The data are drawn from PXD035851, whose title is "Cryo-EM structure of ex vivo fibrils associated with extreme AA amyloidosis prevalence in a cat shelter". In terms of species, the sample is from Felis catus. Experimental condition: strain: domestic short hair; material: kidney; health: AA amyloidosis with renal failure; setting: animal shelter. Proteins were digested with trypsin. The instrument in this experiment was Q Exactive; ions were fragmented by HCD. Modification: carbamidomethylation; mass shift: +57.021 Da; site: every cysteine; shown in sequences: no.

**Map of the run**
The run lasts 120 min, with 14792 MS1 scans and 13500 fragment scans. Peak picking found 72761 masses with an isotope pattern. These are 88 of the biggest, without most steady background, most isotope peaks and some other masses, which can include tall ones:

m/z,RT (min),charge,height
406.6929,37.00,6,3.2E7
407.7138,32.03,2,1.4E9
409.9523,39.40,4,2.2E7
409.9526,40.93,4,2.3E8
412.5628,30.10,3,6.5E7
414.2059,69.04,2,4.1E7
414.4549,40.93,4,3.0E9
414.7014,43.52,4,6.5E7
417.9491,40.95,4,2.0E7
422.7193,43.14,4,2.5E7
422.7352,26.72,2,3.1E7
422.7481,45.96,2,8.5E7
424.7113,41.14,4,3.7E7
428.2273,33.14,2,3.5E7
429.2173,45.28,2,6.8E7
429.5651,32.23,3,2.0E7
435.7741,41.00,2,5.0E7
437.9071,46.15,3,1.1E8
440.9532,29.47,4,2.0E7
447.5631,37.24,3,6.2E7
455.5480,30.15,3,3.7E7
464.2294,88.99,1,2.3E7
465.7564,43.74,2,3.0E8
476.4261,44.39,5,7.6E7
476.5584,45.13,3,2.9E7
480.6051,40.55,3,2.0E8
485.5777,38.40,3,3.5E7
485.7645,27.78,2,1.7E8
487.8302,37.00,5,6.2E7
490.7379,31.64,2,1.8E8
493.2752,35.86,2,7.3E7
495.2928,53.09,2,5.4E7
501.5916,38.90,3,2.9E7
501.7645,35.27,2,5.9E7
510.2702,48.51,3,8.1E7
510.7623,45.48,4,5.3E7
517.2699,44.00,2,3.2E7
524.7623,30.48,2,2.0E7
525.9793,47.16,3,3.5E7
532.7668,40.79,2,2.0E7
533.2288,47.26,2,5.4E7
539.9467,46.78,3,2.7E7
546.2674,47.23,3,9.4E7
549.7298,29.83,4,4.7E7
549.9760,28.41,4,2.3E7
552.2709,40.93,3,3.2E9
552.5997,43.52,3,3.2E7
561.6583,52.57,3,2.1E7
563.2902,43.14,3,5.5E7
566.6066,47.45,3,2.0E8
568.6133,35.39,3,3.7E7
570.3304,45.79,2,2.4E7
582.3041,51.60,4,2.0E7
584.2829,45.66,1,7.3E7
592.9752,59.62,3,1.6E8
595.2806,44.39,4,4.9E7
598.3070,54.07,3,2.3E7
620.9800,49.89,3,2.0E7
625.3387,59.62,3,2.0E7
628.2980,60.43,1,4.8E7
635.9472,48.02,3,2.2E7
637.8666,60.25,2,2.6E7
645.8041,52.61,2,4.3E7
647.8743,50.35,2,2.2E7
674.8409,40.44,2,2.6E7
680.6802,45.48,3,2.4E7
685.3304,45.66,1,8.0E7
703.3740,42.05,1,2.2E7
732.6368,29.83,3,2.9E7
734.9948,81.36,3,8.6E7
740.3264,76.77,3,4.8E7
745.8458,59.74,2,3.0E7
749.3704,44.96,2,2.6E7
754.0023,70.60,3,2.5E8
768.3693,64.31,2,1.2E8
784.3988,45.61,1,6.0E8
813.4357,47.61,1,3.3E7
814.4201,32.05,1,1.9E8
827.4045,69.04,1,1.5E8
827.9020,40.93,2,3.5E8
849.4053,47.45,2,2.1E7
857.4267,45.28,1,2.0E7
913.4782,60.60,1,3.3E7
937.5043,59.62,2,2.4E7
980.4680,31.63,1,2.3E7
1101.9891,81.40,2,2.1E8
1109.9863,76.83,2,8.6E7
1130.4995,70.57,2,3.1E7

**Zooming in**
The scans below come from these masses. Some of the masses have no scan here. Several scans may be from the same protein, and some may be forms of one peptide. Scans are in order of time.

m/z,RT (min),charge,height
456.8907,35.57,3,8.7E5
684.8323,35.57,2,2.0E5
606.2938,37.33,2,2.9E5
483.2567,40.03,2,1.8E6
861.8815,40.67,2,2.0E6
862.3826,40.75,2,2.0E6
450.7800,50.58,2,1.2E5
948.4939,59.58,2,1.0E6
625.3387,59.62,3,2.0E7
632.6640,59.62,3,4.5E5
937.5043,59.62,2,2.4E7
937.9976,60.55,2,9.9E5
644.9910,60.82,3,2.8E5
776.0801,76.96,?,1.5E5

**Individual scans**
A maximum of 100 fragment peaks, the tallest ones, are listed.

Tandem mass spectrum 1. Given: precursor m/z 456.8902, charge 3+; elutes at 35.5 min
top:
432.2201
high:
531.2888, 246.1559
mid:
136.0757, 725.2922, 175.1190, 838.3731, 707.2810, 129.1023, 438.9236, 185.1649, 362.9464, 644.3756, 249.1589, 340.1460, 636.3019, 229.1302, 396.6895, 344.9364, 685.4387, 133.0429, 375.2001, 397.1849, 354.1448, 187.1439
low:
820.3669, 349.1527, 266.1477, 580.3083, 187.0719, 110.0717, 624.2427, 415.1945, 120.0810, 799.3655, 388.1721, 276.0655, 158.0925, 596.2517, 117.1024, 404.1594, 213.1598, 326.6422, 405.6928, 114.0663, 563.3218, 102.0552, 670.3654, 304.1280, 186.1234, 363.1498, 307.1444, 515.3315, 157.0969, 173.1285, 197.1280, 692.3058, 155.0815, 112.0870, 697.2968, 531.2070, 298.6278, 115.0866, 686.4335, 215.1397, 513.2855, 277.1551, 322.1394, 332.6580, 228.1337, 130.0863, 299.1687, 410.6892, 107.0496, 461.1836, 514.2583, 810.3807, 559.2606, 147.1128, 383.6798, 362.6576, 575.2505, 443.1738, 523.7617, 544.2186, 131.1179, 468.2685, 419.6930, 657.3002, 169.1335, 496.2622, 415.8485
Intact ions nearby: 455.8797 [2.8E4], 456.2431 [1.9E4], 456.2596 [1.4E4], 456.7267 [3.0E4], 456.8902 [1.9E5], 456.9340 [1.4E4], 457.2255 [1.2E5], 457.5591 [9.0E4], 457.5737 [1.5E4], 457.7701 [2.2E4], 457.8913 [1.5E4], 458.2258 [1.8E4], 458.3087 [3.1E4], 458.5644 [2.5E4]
Ions assigned: 102.0552 -> immonium E, 112.0870 -> immonium R-NH3, 129.1023 -> int VG-CO, 133.0429 -> a1, 136.0757 -> immonium Y, 157.0969 -> int VG, 158.0925 -> y1-NH3, 175.1190 -> y1, 185.1649 -> int LV-CO, 186.1234 -> int KG, 187.0719 -> int GE, 187.1439 -> int TL-CO, 197.1280 -> int TL-H2O, 213.1598 -> int LV, 215.1397 -> int TL, 229.1302 -> y2-NH3, 246.1559 -> y2, 266.1477 -> y5++, 276.0655 -> b2, 304.1280 -> int GYT-H2O, 322.1394 -> int GYT, 354.1448 -> b6-H2O++, 363.1498 -> b6++, 375.2001 -> y3, 404.1594 -> b3, 410.6892 -> b7-H2O++, 415.1945 -> y4-NH3, 419.6930 -> b7++, 432.2201 -> y4, 443.1738 -> b4-H2O, 461.1836 -> b4, 514.2583 -> y5-NH3, 531.2888 -> y5, 596.2517 -> a5, 624.2427 -> b5, 644.3756 -> y6, 697.2968 -> a6, 707.2810 -> b6-H2O, 725.2922 -> b6, 810.3807 -> a7, 820.3669 -> b7-H2O, 838.3731 -> b7
Top candidate: CDKGYTLVGEAR
Match confidence: 99%

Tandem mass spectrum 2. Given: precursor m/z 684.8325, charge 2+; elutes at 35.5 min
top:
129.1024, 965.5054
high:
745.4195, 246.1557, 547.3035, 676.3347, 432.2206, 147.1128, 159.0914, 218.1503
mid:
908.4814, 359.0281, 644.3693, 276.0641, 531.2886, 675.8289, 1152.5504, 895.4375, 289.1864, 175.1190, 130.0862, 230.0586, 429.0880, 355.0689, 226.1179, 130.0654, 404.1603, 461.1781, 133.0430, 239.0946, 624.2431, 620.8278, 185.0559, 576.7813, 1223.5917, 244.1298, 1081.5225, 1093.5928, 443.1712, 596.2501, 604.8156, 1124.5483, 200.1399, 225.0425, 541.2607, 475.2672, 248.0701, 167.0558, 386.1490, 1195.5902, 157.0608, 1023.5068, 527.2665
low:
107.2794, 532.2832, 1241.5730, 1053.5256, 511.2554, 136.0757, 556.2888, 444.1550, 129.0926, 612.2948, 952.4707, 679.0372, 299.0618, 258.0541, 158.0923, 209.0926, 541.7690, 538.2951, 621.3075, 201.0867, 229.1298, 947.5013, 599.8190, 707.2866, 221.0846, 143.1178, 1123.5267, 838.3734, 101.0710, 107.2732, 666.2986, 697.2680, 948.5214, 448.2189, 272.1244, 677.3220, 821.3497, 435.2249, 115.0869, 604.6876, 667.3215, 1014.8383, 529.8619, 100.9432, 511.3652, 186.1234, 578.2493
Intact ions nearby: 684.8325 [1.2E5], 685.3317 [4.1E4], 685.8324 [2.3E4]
The same neutral mass as scan 1, in a different charge state and at about the same time. Shared peaks include scan 1's b4, b5, b7, y1, y2, y4, y5 and y6.
Ions assigned: 133.0430 -> a1, 136.0757 -> immonium Y, 158.0923 -> y1-NH3, 175.1190 -> y1, 186.1234 -> int KG, 201.0867 -> int EA, 229.1298 -> y2-NH3, 244.1298 -> int DK, 246.1557 -> y2, 248.0701 -> a2, 258.0541 -> b2-H2O, 276.0641 -> b2, 386.1490 -> b3-H2O, 404.1603 -> b3, 432.2206 -> y4, 435.2249 -> int GYTL, 443.1712 -> b4-H2O, 444.1550 -> b4-NH3, 461.1781 -> b4, 531.2886 -> y5, 538.2951 -> y10-H2O++, 547.3035 -> y10++, 596.2501 -> a5, 604.8156 -> y11++, 624.2431 -> b5, 644.3693 -> y6, 675.8289 -> precursor-H2O++, 707.2866 -> b6-H2O, 745.4195 -> y7, 821.3497 -> b7-NH3, 838.3734 -> b7, 908.4814 -> y8, 947.5013 -> y9-H2O, 965.5054 -> y9, 1093.5928 -> y10
Top candidate: CDKGYTLVGEAR
Match confidence: 99%

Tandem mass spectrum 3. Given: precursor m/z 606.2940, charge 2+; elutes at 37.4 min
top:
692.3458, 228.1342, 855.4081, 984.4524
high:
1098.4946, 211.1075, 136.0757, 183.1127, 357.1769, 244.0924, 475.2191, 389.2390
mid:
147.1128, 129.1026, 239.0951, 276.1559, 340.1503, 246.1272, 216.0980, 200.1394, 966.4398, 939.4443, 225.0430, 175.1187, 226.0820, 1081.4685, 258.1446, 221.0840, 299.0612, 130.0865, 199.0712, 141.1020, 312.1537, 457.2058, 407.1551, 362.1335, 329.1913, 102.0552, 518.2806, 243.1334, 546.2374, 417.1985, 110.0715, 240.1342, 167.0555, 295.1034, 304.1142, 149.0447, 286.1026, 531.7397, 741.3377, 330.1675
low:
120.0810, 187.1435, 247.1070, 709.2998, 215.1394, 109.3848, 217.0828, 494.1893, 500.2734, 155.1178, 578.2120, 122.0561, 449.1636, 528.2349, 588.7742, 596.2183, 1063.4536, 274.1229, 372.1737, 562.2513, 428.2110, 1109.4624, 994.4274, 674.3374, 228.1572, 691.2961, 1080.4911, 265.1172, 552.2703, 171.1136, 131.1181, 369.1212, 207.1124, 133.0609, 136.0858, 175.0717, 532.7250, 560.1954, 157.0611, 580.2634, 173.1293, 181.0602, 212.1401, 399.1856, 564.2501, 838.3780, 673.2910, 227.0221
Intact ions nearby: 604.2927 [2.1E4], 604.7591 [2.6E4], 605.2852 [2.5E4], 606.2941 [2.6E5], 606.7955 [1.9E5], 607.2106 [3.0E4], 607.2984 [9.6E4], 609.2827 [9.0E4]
Ions assigned: 102.0552 -> immonium E, 129.1026 -> y1-H2O, 130.0865 -> y1-NH3, 136.0757 -> immonium Y, 147.1128 -> y1, 157.0611 -> int SS-H2O, 175.0717 -> int SS, 199.0712 -> int SE-H2O, 200.1394 -> a2, 211.1075 -> b2-NH3, 215.1394 -> int EL-CO, 216.0980 -> int NE-CO, 217.0828 -> int SE, 226.0820 -> int NE-H2O, 228.1342 -> b2, 243.1334 -> int EL, 244.0924 -> int NE, 258.1446 -> y2-H2O, 276.1559 -> y2, 286.1026 -> int SSE-H2O, 304.1142 -> int SSE, 312.1537 -> int SEL-H2O, 330.1675 -> int SEL, 340.1503 -> b3-NH3, 357.1769 -> b3, 372.1737 -> int ELE, 389.2390 -> y3, 407.1551 -> int NEY, 417.1985 -> int SSEL, 428.2110 -> y7++, 494.1893 -> int NEYS, 500.2734 -> y4-H2O, 518.2806 -> y4, 674.3374 -> y6-H2O, 692.3458 -> y6, 838.3780 -> y7-NH3, 855.4081 -> y7, 966.4398 -> y8-H2O, 984.4524 -> y8, 1080.4911 -> y9-H2O, 1081.4685 -> y9-NH3, 1098.4946 -> y9
Top candidate: INEYSSELEK
Match confidence: 99%

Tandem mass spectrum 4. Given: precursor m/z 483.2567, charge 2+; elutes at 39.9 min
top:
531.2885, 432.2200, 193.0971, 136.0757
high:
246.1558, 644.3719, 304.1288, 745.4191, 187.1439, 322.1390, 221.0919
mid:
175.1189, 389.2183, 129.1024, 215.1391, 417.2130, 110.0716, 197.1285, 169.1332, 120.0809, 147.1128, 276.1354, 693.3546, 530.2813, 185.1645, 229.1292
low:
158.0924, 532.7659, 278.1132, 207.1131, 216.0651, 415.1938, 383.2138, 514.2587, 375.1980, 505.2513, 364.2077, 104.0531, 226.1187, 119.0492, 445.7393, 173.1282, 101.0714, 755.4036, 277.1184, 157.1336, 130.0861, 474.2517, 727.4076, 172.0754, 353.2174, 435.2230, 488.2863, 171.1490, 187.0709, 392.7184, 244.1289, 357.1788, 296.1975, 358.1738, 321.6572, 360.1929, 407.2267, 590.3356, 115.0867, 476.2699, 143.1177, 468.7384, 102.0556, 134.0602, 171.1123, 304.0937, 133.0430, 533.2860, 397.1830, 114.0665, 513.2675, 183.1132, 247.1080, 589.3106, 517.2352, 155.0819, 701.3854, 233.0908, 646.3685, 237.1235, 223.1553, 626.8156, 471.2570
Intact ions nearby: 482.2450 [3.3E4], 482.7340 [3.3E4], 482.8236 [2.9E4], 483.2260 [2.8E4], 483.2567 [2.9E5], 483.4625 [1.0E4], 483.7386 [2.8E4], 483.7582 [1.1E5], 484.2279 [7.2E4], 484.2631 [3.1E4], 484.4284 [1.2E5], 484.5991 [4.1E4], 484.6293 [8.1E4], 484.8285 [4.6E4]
Relative to scan 1, the neutral mass is about 403.15 Da lighter. The peaks in common include scan 1's y1, y2, y3, y4, y5 and y6. Moved by the same mass: that scan's b5 to 221.0919 (b2 here), b6 to 322.1390 (b3 here), b7 to 435.2230 (b4 here).
Ions assigned: 102.0556 -> immonium E, 136.0757 -> immonium Y, 158.0924 -> y1-NH3, 175.1189 -> y1, 187.0709 -> int GE, 187.1439 -> int TL-CO, 193.0971 -> a2, 197.1285 -> int TL-H2O, 215.1391 -> int TL, 221.0919 -> b2, 229.1292 -> y2-NH3, 246.1558 -> y2, 304.1288 -> b3-H2O, 322.1390 -> b3, 357.1788 -> int VGEA, 358.1738 -> y3-NH3, 364.2077 -> y7-H2O++, 375.1980 -> y3, 407.2267 -> a4, 415.1938 -> y4-NH3, 417.2130 -> b4-H2O, 432.2200 -> y4, 435.2230 -> b4, 445.7393 -> y8-H2O++, 474.2517 -> precursor-H2O++, 514.2587 -> y5-NH3, 531.2885 -> y5, 644.3719 -> y6, 727.4076 -> y7-H2O, 745.4191 -> y7
Top candidate: GYTLVGEAR
Match confidence: 99%

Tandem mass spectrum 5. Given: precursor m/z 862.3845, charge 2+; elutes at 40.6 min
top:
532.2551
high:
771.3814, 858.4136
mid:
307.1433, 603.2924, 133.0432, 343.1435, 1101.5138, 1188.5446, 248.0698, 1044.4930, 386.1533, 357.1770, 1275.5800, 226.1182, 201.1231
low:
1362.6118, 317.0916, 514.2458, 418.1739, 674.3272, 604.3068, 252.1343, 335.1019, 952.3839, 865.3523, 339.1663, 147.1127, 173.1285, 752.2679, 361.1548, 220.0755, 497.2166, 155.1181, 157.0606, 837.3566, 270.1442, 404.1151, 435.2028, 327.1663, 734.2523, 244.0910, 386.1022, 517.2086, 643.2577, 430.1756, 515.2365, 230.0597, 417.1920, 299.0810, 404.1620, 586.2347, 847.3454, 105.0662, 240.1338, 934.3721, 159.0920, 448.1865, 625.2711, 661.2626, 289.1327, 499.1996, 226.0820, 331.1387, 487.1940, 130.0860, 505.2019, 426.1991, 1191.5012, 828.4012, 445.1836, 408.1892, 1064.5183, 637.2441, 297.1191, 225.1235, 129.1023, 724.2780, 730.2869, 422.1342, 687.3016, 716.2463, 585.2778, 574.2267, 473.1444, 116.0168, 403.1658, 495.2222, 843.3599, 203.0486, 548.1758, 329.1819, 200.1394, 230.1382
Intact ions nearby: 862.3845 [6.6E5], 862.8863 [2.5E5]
Ions assigned: 129.1023 -> y1-H2O, 130.0860 -> y1-NH3, 133.0432 -> immonium C(cam), 147.1127 -> y1, 159.0920 -> immonium W, 173.1285 -> a2, 201.1231 -> b2, 220.0755 -> int SC-CO, 226.1182 -> int PQ, 230.0597 -> int SC-H2O, 240.1338 -> int PAA, 248.0698 -> int SC, 289.1327 -> y2-H2O, 307.1433 -> y2, 317.0916 -> int SCS-H2O, 327.1663 -> int SPAA, 331.1387 -> int SGW, 335.1019 -> int SCS, 343.1435 -> b3-H2O, 361.1548 -> b3, 417.1920 -> y3-H2O, 418.1739 -> y3-NH3, 422.1342 -> int SCSS, 430.1756 -> b4-H2O, 435.2028 -> y3, 448.1865 -> b4, 514.2458 -> y4-H2O, 517.2086 -> b5-H2O, 532.2551 -> y4, 603.2924 -> y5, 661.2626 -> b7-H2O, 674.3272 -> y6, 771.3814 -> y7, 837.3566 -> a8, 847.3454 -> b8-H2O, 858.4136 -> y8, 865.3523 -> b8, 934.3721 -> b9-H2O, 952.3839 -> b9, 1044.4930 -> y9, 1101.5138 -> y10, 1188.5446 -> y11, 1191.5012 -> b12, 1275.5800 -> y12, 1362.6118 -> y13
Top candidate: LSCSSSGWSPAAPQCK isolated at M+1
Match confidence: 99%

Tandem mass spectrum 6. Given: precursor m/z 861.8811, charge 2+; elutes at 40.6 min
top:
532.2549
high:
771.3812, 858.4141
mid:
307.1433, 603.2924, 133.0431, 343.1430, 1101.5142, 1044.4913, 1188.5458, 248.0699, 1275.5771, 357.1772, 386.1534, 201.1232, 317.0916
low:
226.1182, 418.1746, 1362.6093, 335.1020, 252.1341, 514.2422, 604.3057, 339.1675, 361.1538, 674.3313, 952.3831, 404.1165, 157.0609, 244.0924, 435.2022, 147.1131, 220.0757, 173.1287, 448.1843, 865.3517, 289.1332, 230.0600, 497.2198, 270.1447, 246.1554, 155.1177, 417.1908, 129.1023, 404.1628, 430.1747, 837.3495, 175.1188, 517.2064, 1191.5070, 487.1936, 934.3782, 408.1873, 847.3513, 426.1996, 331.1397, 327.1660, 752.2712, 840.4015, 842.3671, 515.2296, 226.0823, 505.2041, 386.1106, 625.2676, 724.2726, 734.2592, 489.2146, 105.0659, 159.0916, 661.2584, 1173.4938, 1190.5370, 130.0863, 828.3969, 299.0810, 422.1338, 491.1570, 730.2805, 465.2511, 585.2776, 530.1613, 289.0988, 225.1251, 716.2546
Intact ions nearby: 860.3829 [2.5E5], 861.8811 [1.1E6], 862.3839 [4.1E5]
Ions assigned: 129.1023 -> y1-H2O, 130.0863 -> y1-NH3, 133.0431 -> immonium C(cam), 147.1131 -> y1, 159.0916 -> immonium W, 173.1287 -> a2, 201.1232 -> b2, 220.0757 -> int SC-CO, 226.1182 -> int PQ, 230.0600 -> int SC-H2O, 248.0699 -> int SC, 289.0988 -> int QC, 289.1332 -> y2-H2O, 307.1433 -> y2, 317.0916 -> int SCS-H2O, 327.1660 -> int SPAA, 331.1397 -> int SGW, 335.1020 -> int SCS, 343.1430 -> b3-H2O, 361.1538 -> b3, 417.1908 -> y3-H2O, 418.1746 -> y3-NH3, 422.1338 -> int SCSS, 430.1747 -> b4-H2O, 435.2022 -> y3, 448.1843 -> b4, 514.2422 -> y9-NH3++, 515.2296 -> y4-NH3, 517.2064 -> b5-H2O, 532.2549 -> y4, 603.2924 -> y5, 661.2584 -> b7-H2O, 674.3313 -> y6, 771.3812 -> y7, 840.4015 -> y8-H2O, 858.4141 -> y8, 865.3517 -> b8, 934.3782 -> b9-H2O, 952.3831 -> b9, 1044.4913 -> y9, 1101.5142 -> y10, 1173.4938 -> b12-H2O, 1188.5458 -> y11, 1191.5070 -> b12, 1275.5771 -> y12, 1362.6093 -> y13
Top candidate: LSCSSSGWSPAAPQCK
Match confidence: 99%

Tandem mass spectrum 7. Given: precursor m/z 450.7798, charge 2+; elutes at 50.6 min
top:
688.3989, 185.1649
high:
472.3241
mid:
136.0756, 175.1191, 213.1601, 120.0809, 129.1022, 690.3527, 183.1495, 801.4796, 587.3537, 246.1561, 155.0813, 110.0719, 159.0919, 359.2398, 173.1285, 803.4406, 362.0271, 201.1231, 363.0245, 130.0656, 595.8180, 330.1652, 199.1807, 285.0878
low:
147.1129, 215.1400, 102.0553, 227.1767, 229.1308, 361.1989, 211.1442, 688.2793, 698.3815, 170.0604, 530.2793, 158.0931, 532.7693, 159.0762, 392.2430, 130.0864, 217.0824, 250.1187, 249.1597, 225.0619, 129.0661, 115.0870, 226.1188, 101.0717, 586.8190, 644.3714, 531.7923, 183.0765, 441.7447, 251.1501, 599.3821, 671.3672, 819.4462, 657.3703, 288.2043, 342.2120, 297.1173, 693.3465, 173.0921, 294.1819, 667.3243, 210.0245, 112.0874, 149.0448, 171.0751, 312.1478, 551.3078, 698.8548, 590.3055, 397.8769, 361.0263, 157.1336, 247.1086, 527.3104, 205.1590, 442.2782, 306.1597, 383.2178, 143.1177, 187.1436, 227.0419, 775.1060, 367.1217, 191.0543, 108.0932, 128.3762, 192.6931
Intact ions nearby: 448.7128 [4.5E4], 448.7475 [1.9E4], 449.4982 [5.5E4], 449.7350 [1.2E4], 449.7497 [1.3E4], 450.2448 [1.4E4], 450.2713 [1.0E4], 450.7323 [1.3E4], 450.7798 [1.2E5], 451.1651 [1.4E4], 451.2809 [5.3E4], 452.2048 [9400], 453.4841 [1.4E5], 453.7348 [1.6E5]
Ions assigned: 112.0874 -> immonium R-NH3, 158.0931 -> y1-NH3, 175.1191 -> y1, 185.1649 -> a2, 187.1436 -> int IT-CO, 199.1807 -> int LL-CO, 213.1601 -> b2, 215.1400 -> int IT, 217.0824 -> int TD, 227.1767 -> int LL, 229.1308 -> y2-NH3, 246.1561 -> y2, 294.1819 -> y5++, 330.1652 -> int ITD, 342.2120 -> y3-NH3, 359.2398 -> y3, 392.2430 -> y7-H2O++, 472.3241 -> y4, 587.3537 -> y5, 671.3672 -> y6-NH3, 688.3989 -> y6, 801.4796 -> y7
Top candidate: VITDLLAR
Match confidence: 99%

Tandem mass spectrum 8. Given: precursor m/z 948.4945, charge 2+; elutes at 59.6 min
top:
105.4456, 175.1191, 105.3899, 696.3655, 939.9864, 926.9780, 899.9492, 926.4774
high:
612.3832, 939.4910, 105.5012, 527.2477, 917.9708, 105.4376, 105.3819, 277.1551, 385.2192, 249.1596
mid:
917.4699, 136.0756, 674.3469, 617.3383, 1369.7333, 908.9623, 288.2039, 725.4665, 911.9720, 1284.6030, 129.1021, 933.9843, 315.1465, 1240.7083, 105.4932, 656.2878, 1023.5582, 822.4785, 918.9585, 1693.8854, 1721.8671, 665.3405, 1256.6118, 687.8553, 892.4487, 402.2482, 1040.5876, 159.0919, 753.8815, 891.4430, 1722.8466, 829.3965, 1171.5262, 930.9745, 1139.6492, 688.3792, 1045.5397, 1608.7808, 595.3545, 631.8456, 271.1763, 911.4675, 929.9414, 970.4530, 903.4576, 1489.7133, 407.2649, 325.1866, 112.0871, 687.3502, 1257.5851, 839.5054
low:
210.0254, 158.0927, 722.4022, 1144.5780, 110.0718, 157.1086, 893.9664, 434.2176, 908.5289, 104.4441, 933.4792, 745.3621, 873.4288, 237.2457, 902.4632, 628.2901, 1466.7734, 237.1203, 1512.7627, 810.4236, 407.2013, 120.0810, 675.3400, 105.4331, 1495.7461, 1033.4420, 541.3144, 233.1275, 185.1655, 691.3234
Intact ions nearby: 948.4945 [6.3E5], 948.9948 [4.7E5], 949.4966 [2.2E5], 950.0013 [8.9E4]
Ions assigned: 112.0871 -> immonium R-NH3, 136.0756 -> immonium Y, 157.1086 -> y1-H2O, 158.0927 -> y1-NH3, 175.1191 -> y1, 249.1596 -> a2, 271.1763 -> y2-NH3, 277.1551 -> b2, 288.2039 -> y2, 325.1866 -> int NIP, 385.2192 -> y3-NH3, 402.2482 -> y3, 527.2477 -> b4, 595.3545 -> y5-NH3, 612.3832 -> y5, 656.2878 -> b5, 725.4665 -> y6, 745.3621 -> y13-NH3++, 753.8815 -> y13++, 810.4236 -> y14++, 822.4785 -> y7-NH3, 839.5054 -> y7, 908.5289 -> y8-H2O, 939.4910 -> precursor-H2O++, 939.9864 -> precursor-NH3++, 970.4530 -> b8, 1023.5582 -> y9-NH3, 1040.5876 -> y9, 1139.6492 -> y10, 1171.5262 -> b10, 1240.7083 -> y11, 1256.6118 -> a11, 1284.6030 -> b11, 1369.7333 -> y12, 1489.7133 -> y13-NH3, 1608.7808 -> b14, 1693.8854 -> a15, 1721.8671 -> b15
Top candidate: LYIDETVNSNIPINLR + a sodium ion in place of a proton (+21.982 Da) (site open)
Match confidence: 90%

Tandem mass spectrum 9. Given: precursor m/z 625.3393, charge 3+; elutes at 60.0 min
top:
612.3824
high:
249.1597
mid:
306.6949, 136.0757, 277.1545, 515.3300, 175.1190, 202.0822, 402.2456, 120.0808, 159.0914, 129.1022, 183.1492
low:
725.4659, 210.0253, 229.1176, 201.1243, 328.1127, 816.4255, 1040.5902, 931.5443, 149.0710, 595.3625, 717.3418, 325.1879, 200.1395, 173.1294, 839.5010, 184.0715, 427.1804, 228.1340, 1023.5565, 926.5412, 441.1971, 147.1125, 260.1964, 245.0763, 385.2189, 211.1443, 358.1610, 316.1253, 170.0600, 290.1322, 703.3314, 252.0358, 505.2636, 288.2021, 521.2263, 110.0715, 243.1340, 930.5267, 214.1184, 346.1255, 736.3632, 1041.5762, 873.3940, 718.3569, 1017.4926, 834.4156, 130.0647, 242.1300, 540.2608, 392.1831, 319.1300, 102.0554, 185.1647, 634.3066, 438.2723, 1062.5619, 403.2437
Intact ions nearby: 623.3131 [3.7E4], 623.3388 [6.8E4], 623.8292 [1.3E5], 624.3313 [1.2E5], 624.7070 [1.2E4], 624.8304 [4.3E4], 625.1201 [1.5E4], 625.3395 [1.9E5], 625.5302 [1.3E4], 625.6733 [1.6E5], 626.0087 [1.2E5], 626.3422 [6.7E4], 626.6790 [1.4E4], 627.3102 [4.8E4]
Against scan 8, this peptide measures about 21.98 Da lighter. Shared peaks include scan 8's b2, y1, y2, y3, y5, y6, y7 and y9. Shifted by that mass: that scan's b4 to 505.2636, b5 to 634.3066.
Ions assigned: 102.0554 -> immonium E, 136.0757 -> immonium Y, 173.1294 -> int TV-CO, 175.1190 -> y1, 183.1492 -> int IP-CO, 184.0715 -> int NS-H2O, 200.1395 -> int NI-CO, 201.1243 -> int TV, 202.0822 -> int NS, 211.1443 -> int IP, 214.1184 -> int VN, 228.1340 -> int NI, 229.1176 -> int ID, 245.0763 -> int DE, 249.1597 -> a2, 277.1545 -> b2, 288.2021 -> y2, 306.6949 -> y5++, 316.1253 -> int NSN, 325.1879 -> int NIP, 328.1127 -> int DET-H2O, 346.1255 -> int DET, 358.1610 -> int IDE, 385.2189 -> y3-NH3, 392.1831 -> int YID, 402.2456 -> y3, 438.2723 -> int NIPI, 505.2636 -> b4, 515.3300 -> y4, 521.2263 -> int YIDE, 612.3824 -> y5, 634.3066 -> b5, 717.3418 -> b6-H2O, 725.4659 -> y6, 834.4156 -> b7, 839.5010 -> y7, 926.5412 -> y8, 1017.4926 -> b9-H2O, 1023.5565 -> y9-NH3, 1040.5902 -> y9
Top candidate: LYIDETVNSNIPINLR
Match confidence: 99%

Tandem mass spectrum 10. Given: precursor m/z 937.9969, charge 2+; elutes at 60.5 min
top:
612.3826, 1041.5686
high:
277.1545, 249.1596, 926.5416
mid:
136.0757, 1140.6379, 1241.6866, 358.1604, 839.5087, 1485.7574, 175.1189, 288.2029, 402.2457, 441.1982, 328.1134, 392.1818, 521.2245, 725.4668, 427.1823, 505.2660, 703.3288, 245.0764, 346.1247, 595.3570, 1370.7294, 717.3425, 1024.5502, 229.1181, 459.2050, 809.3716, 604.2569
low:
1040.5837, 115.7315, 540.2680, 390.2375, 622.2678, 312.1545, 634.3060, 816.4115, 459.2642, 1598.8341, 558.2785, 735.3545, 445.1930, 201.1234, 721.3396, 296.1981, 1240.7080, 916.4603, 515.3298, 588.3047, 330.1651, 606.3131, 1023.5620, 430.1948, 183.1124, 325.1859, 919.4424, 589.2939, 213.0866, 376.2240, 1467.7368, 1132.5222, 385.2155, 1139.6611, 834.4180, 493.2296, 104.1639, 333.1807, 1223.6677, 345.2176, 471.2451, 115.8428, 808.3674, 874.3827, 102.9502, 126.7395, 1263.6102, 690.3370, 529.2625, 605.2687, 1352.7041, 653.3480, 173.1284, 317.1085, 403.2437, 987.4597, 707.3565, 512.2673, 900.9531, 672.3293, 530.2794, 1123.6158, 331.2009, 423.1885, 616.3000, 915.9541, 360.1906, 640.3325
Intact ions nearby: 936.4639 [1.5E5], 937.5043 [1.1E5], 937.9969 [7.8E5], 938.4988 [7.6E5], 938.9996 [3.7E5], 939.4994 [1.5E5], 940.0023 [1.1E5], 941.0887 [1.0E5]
Compared with scan 9, the neutral mass is about 0.98 Da heavier. Shared peaks include scan 9's y1, y2, y3, y4, y5, y6, y7 and y8. Shifted by that mass: that scan's y9 to 1041.5686.
Ions assigned: 136.0757 -> immonium Y, 173.1284 -> int TV-CO, 175.1189 -> y1, 183.1124 -> int TV-H2O, 201.1234 -> int TV, 229.1181 -> int ID, 245.0764 -> int DE, 249.1596 -> a2, 277.1545 -> b2, 288.2029 -> y2, 312.1545 -> int ETV-H2O, 317.1085 -> int N(deam)SN, 325.1859 -> int NIP, 328.1134 -> int DET-H2O, 330.1651 -> int ETV, 346.1247 -> int DET, 358.1604 -> int IDE, 385.2155 -> y3-NH3, 390.2375 -> b3, 392.1818 -> int YID, 402.2457 -> y3, 430.1948 -> int N(deam)SNI, 445.1930 -> int DETV, 459.2050 -> int IDET, 505.2660 -> b4, 515.3298 -> y4, 521.2245 -> int YIDE, 595.3570 -> y5-NH3, 606.3131 -> a5, 612.3826 -> y5, 616.3000 -> b5-H2O, 634.3060 -> b5, 707.3565 -> a6, 717.3425 -> b6-H2O, 725.4668 -> y6, 735.3545 -> b6, 816.4115 -> b7-H2O, 834.4180 -> b7, 839.5087 -> y7, 926.5416 -> y8, 1023.5620 -> y9-H2O, 1024.5502 -> y9-NH3, 1041.5686 -> y9, 1123.6158 -> y10-NH3, 1132.5222 -> b10-H2O, 1140.6379 -> y10, 1223.6677 -> y11-H2O, 1241.6866 -> y11, 1263.6102 -> b11, 1370.7294 -> y12, 1467.7368 -> y13-H2O, 1485.7574 -> y13, 1598.8341 -> y14
Top candidate: LYIDETVN(deam)SNIPINLR
Match confidence: 99%

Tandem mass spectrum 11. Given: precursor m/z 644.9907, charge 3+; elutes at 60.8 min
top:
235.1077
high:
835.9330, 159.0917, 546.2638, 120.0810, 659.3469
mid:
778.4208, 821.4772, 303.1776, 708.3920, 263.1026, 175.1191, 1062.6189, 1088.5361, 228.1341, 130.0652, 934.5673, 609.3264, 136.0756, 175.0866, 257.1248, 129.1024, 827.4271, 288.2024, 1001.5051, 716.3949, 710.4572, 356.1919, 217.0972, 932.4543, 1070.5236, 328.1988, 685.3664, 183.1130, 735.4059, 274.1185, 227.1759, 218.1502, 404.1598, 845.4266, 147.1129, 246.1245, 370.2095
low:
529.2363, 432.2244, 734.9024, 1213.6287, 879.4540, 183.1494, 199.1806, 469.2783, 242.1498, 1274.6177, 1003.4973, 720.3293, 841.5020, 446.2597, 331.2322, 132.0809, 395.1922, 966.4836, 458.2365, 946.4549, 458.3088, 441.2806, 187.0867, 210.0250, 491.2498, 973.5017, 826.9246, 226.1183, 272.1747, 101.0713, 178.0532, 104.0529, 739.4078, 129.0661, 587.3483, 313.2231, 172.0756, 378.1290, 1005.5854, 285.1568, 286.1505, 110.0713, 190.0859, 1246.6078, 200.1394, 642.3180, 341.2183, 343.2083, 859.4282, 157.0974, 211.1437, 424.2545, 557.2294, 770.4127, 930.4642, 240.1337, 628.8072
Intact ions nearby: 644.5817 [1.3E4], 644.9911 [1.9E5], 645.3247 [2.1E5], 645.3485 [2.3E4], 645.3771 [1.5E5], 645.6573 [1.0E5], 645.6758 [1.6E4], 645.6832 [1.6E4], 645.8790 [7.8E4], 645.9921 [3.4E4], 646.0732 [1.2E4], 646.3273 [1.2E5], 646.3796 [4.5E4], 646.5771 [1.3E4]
Ions assigned: 101.0713 -> immonium Q, 120.0810 -> immonium F, 159.0917 -> immonium W, 175.1191 -> y1, 200.1394 -> int LN-CO, 228.1341 -> int LN, 235.1077 -> a2, 263.1026 -> b2, 286.1505 -> y2-NH3, 303.1776 -> y2, 343.2083 -> int SVR, 378.1290 -> b3, 432.2244 -> y3, 458.2365 -> int DSVR, 529.2363 -> y4-NH3, 546.2638 -> y4, 628.8072 -> b11-H2O++, 642.3180 -> y5-NH3, 659.3469 -> y5, 685.3664 -> y11++, 720.3293 -> b6, 734.9024 -> y12++, 735.4059 -> y12++ isotope, 778.4208 -> y13++, 826.9246 -> y14-H2O++, 835.9330 -> y14++, 845.4266 -> y6, 1070.5236 -> b10-H2O, 1088.5361 -> b10, 1213.6287 -> y10, 1274.6177 -> b11
Top candidate: DFDSVRPVATWLNEQR
Match confidence: 75%

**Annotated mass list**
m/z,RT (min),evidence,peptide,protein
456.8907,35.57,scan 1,CDKGYTLVGEAR,Sushi domain-containing protein (A0ABI7W889)
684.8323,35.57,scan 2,CDKGYTLVGEAR,Sushi domain-containing protein (A0ABI7W889)
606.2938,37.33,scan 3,INEYSSELEK,FGB
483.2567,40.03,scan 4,GYTLVGEAR,Sushi domain-containing protein (A0ABI7W889)
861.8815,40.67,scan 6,LSCSSSGWSPAAPQCK,Sushi domain-containing protein (A0ABI7W889)
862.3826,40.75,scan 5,LSCSSSGWSPAAPQCK isolated at M+1,Sushi domain-containing protein (A0ABI7W889)
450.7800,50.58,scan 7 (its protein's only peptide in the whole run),VITDLLAR,SCRN2 (rests on one peptide)
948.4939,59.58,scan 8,"LYIDETVNSNIPINLR and a sodium ion in place of a proton (+21.982 Da), position not fixed by the fragments",FGB
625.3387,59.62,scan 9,LYIDETVNSNIPINLR,FGB
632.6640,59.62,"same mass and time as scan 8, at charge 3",LYIDETVNSNIPINLR + a sodium ion in place of a proton (+21.982 Da) (site open),FGB
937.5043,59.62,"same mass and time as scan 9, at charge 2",LYIDETVNSNIPINLR,FGB
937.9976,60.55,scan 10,LYIDETVN(deam)SNIPINLR,FGB
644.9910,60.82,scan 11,DFDSVRPVATWLNEQR (uncertain),-
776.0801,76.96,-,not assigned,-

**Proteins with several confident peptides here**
- Scans 1, 2, 4, 5 and 6: 3 peptides of Sushi domain-containing protein (A0ABI7W889). These scans cover residues 59-86 of its 202 residues.
- Scans 3, 8, 9 and 10: 2 peptides of Fibrinogen beta chain (FGB, A0ABI7Z0Z5). These scans cover residues 209-218 and 221-236 of its 531 residues.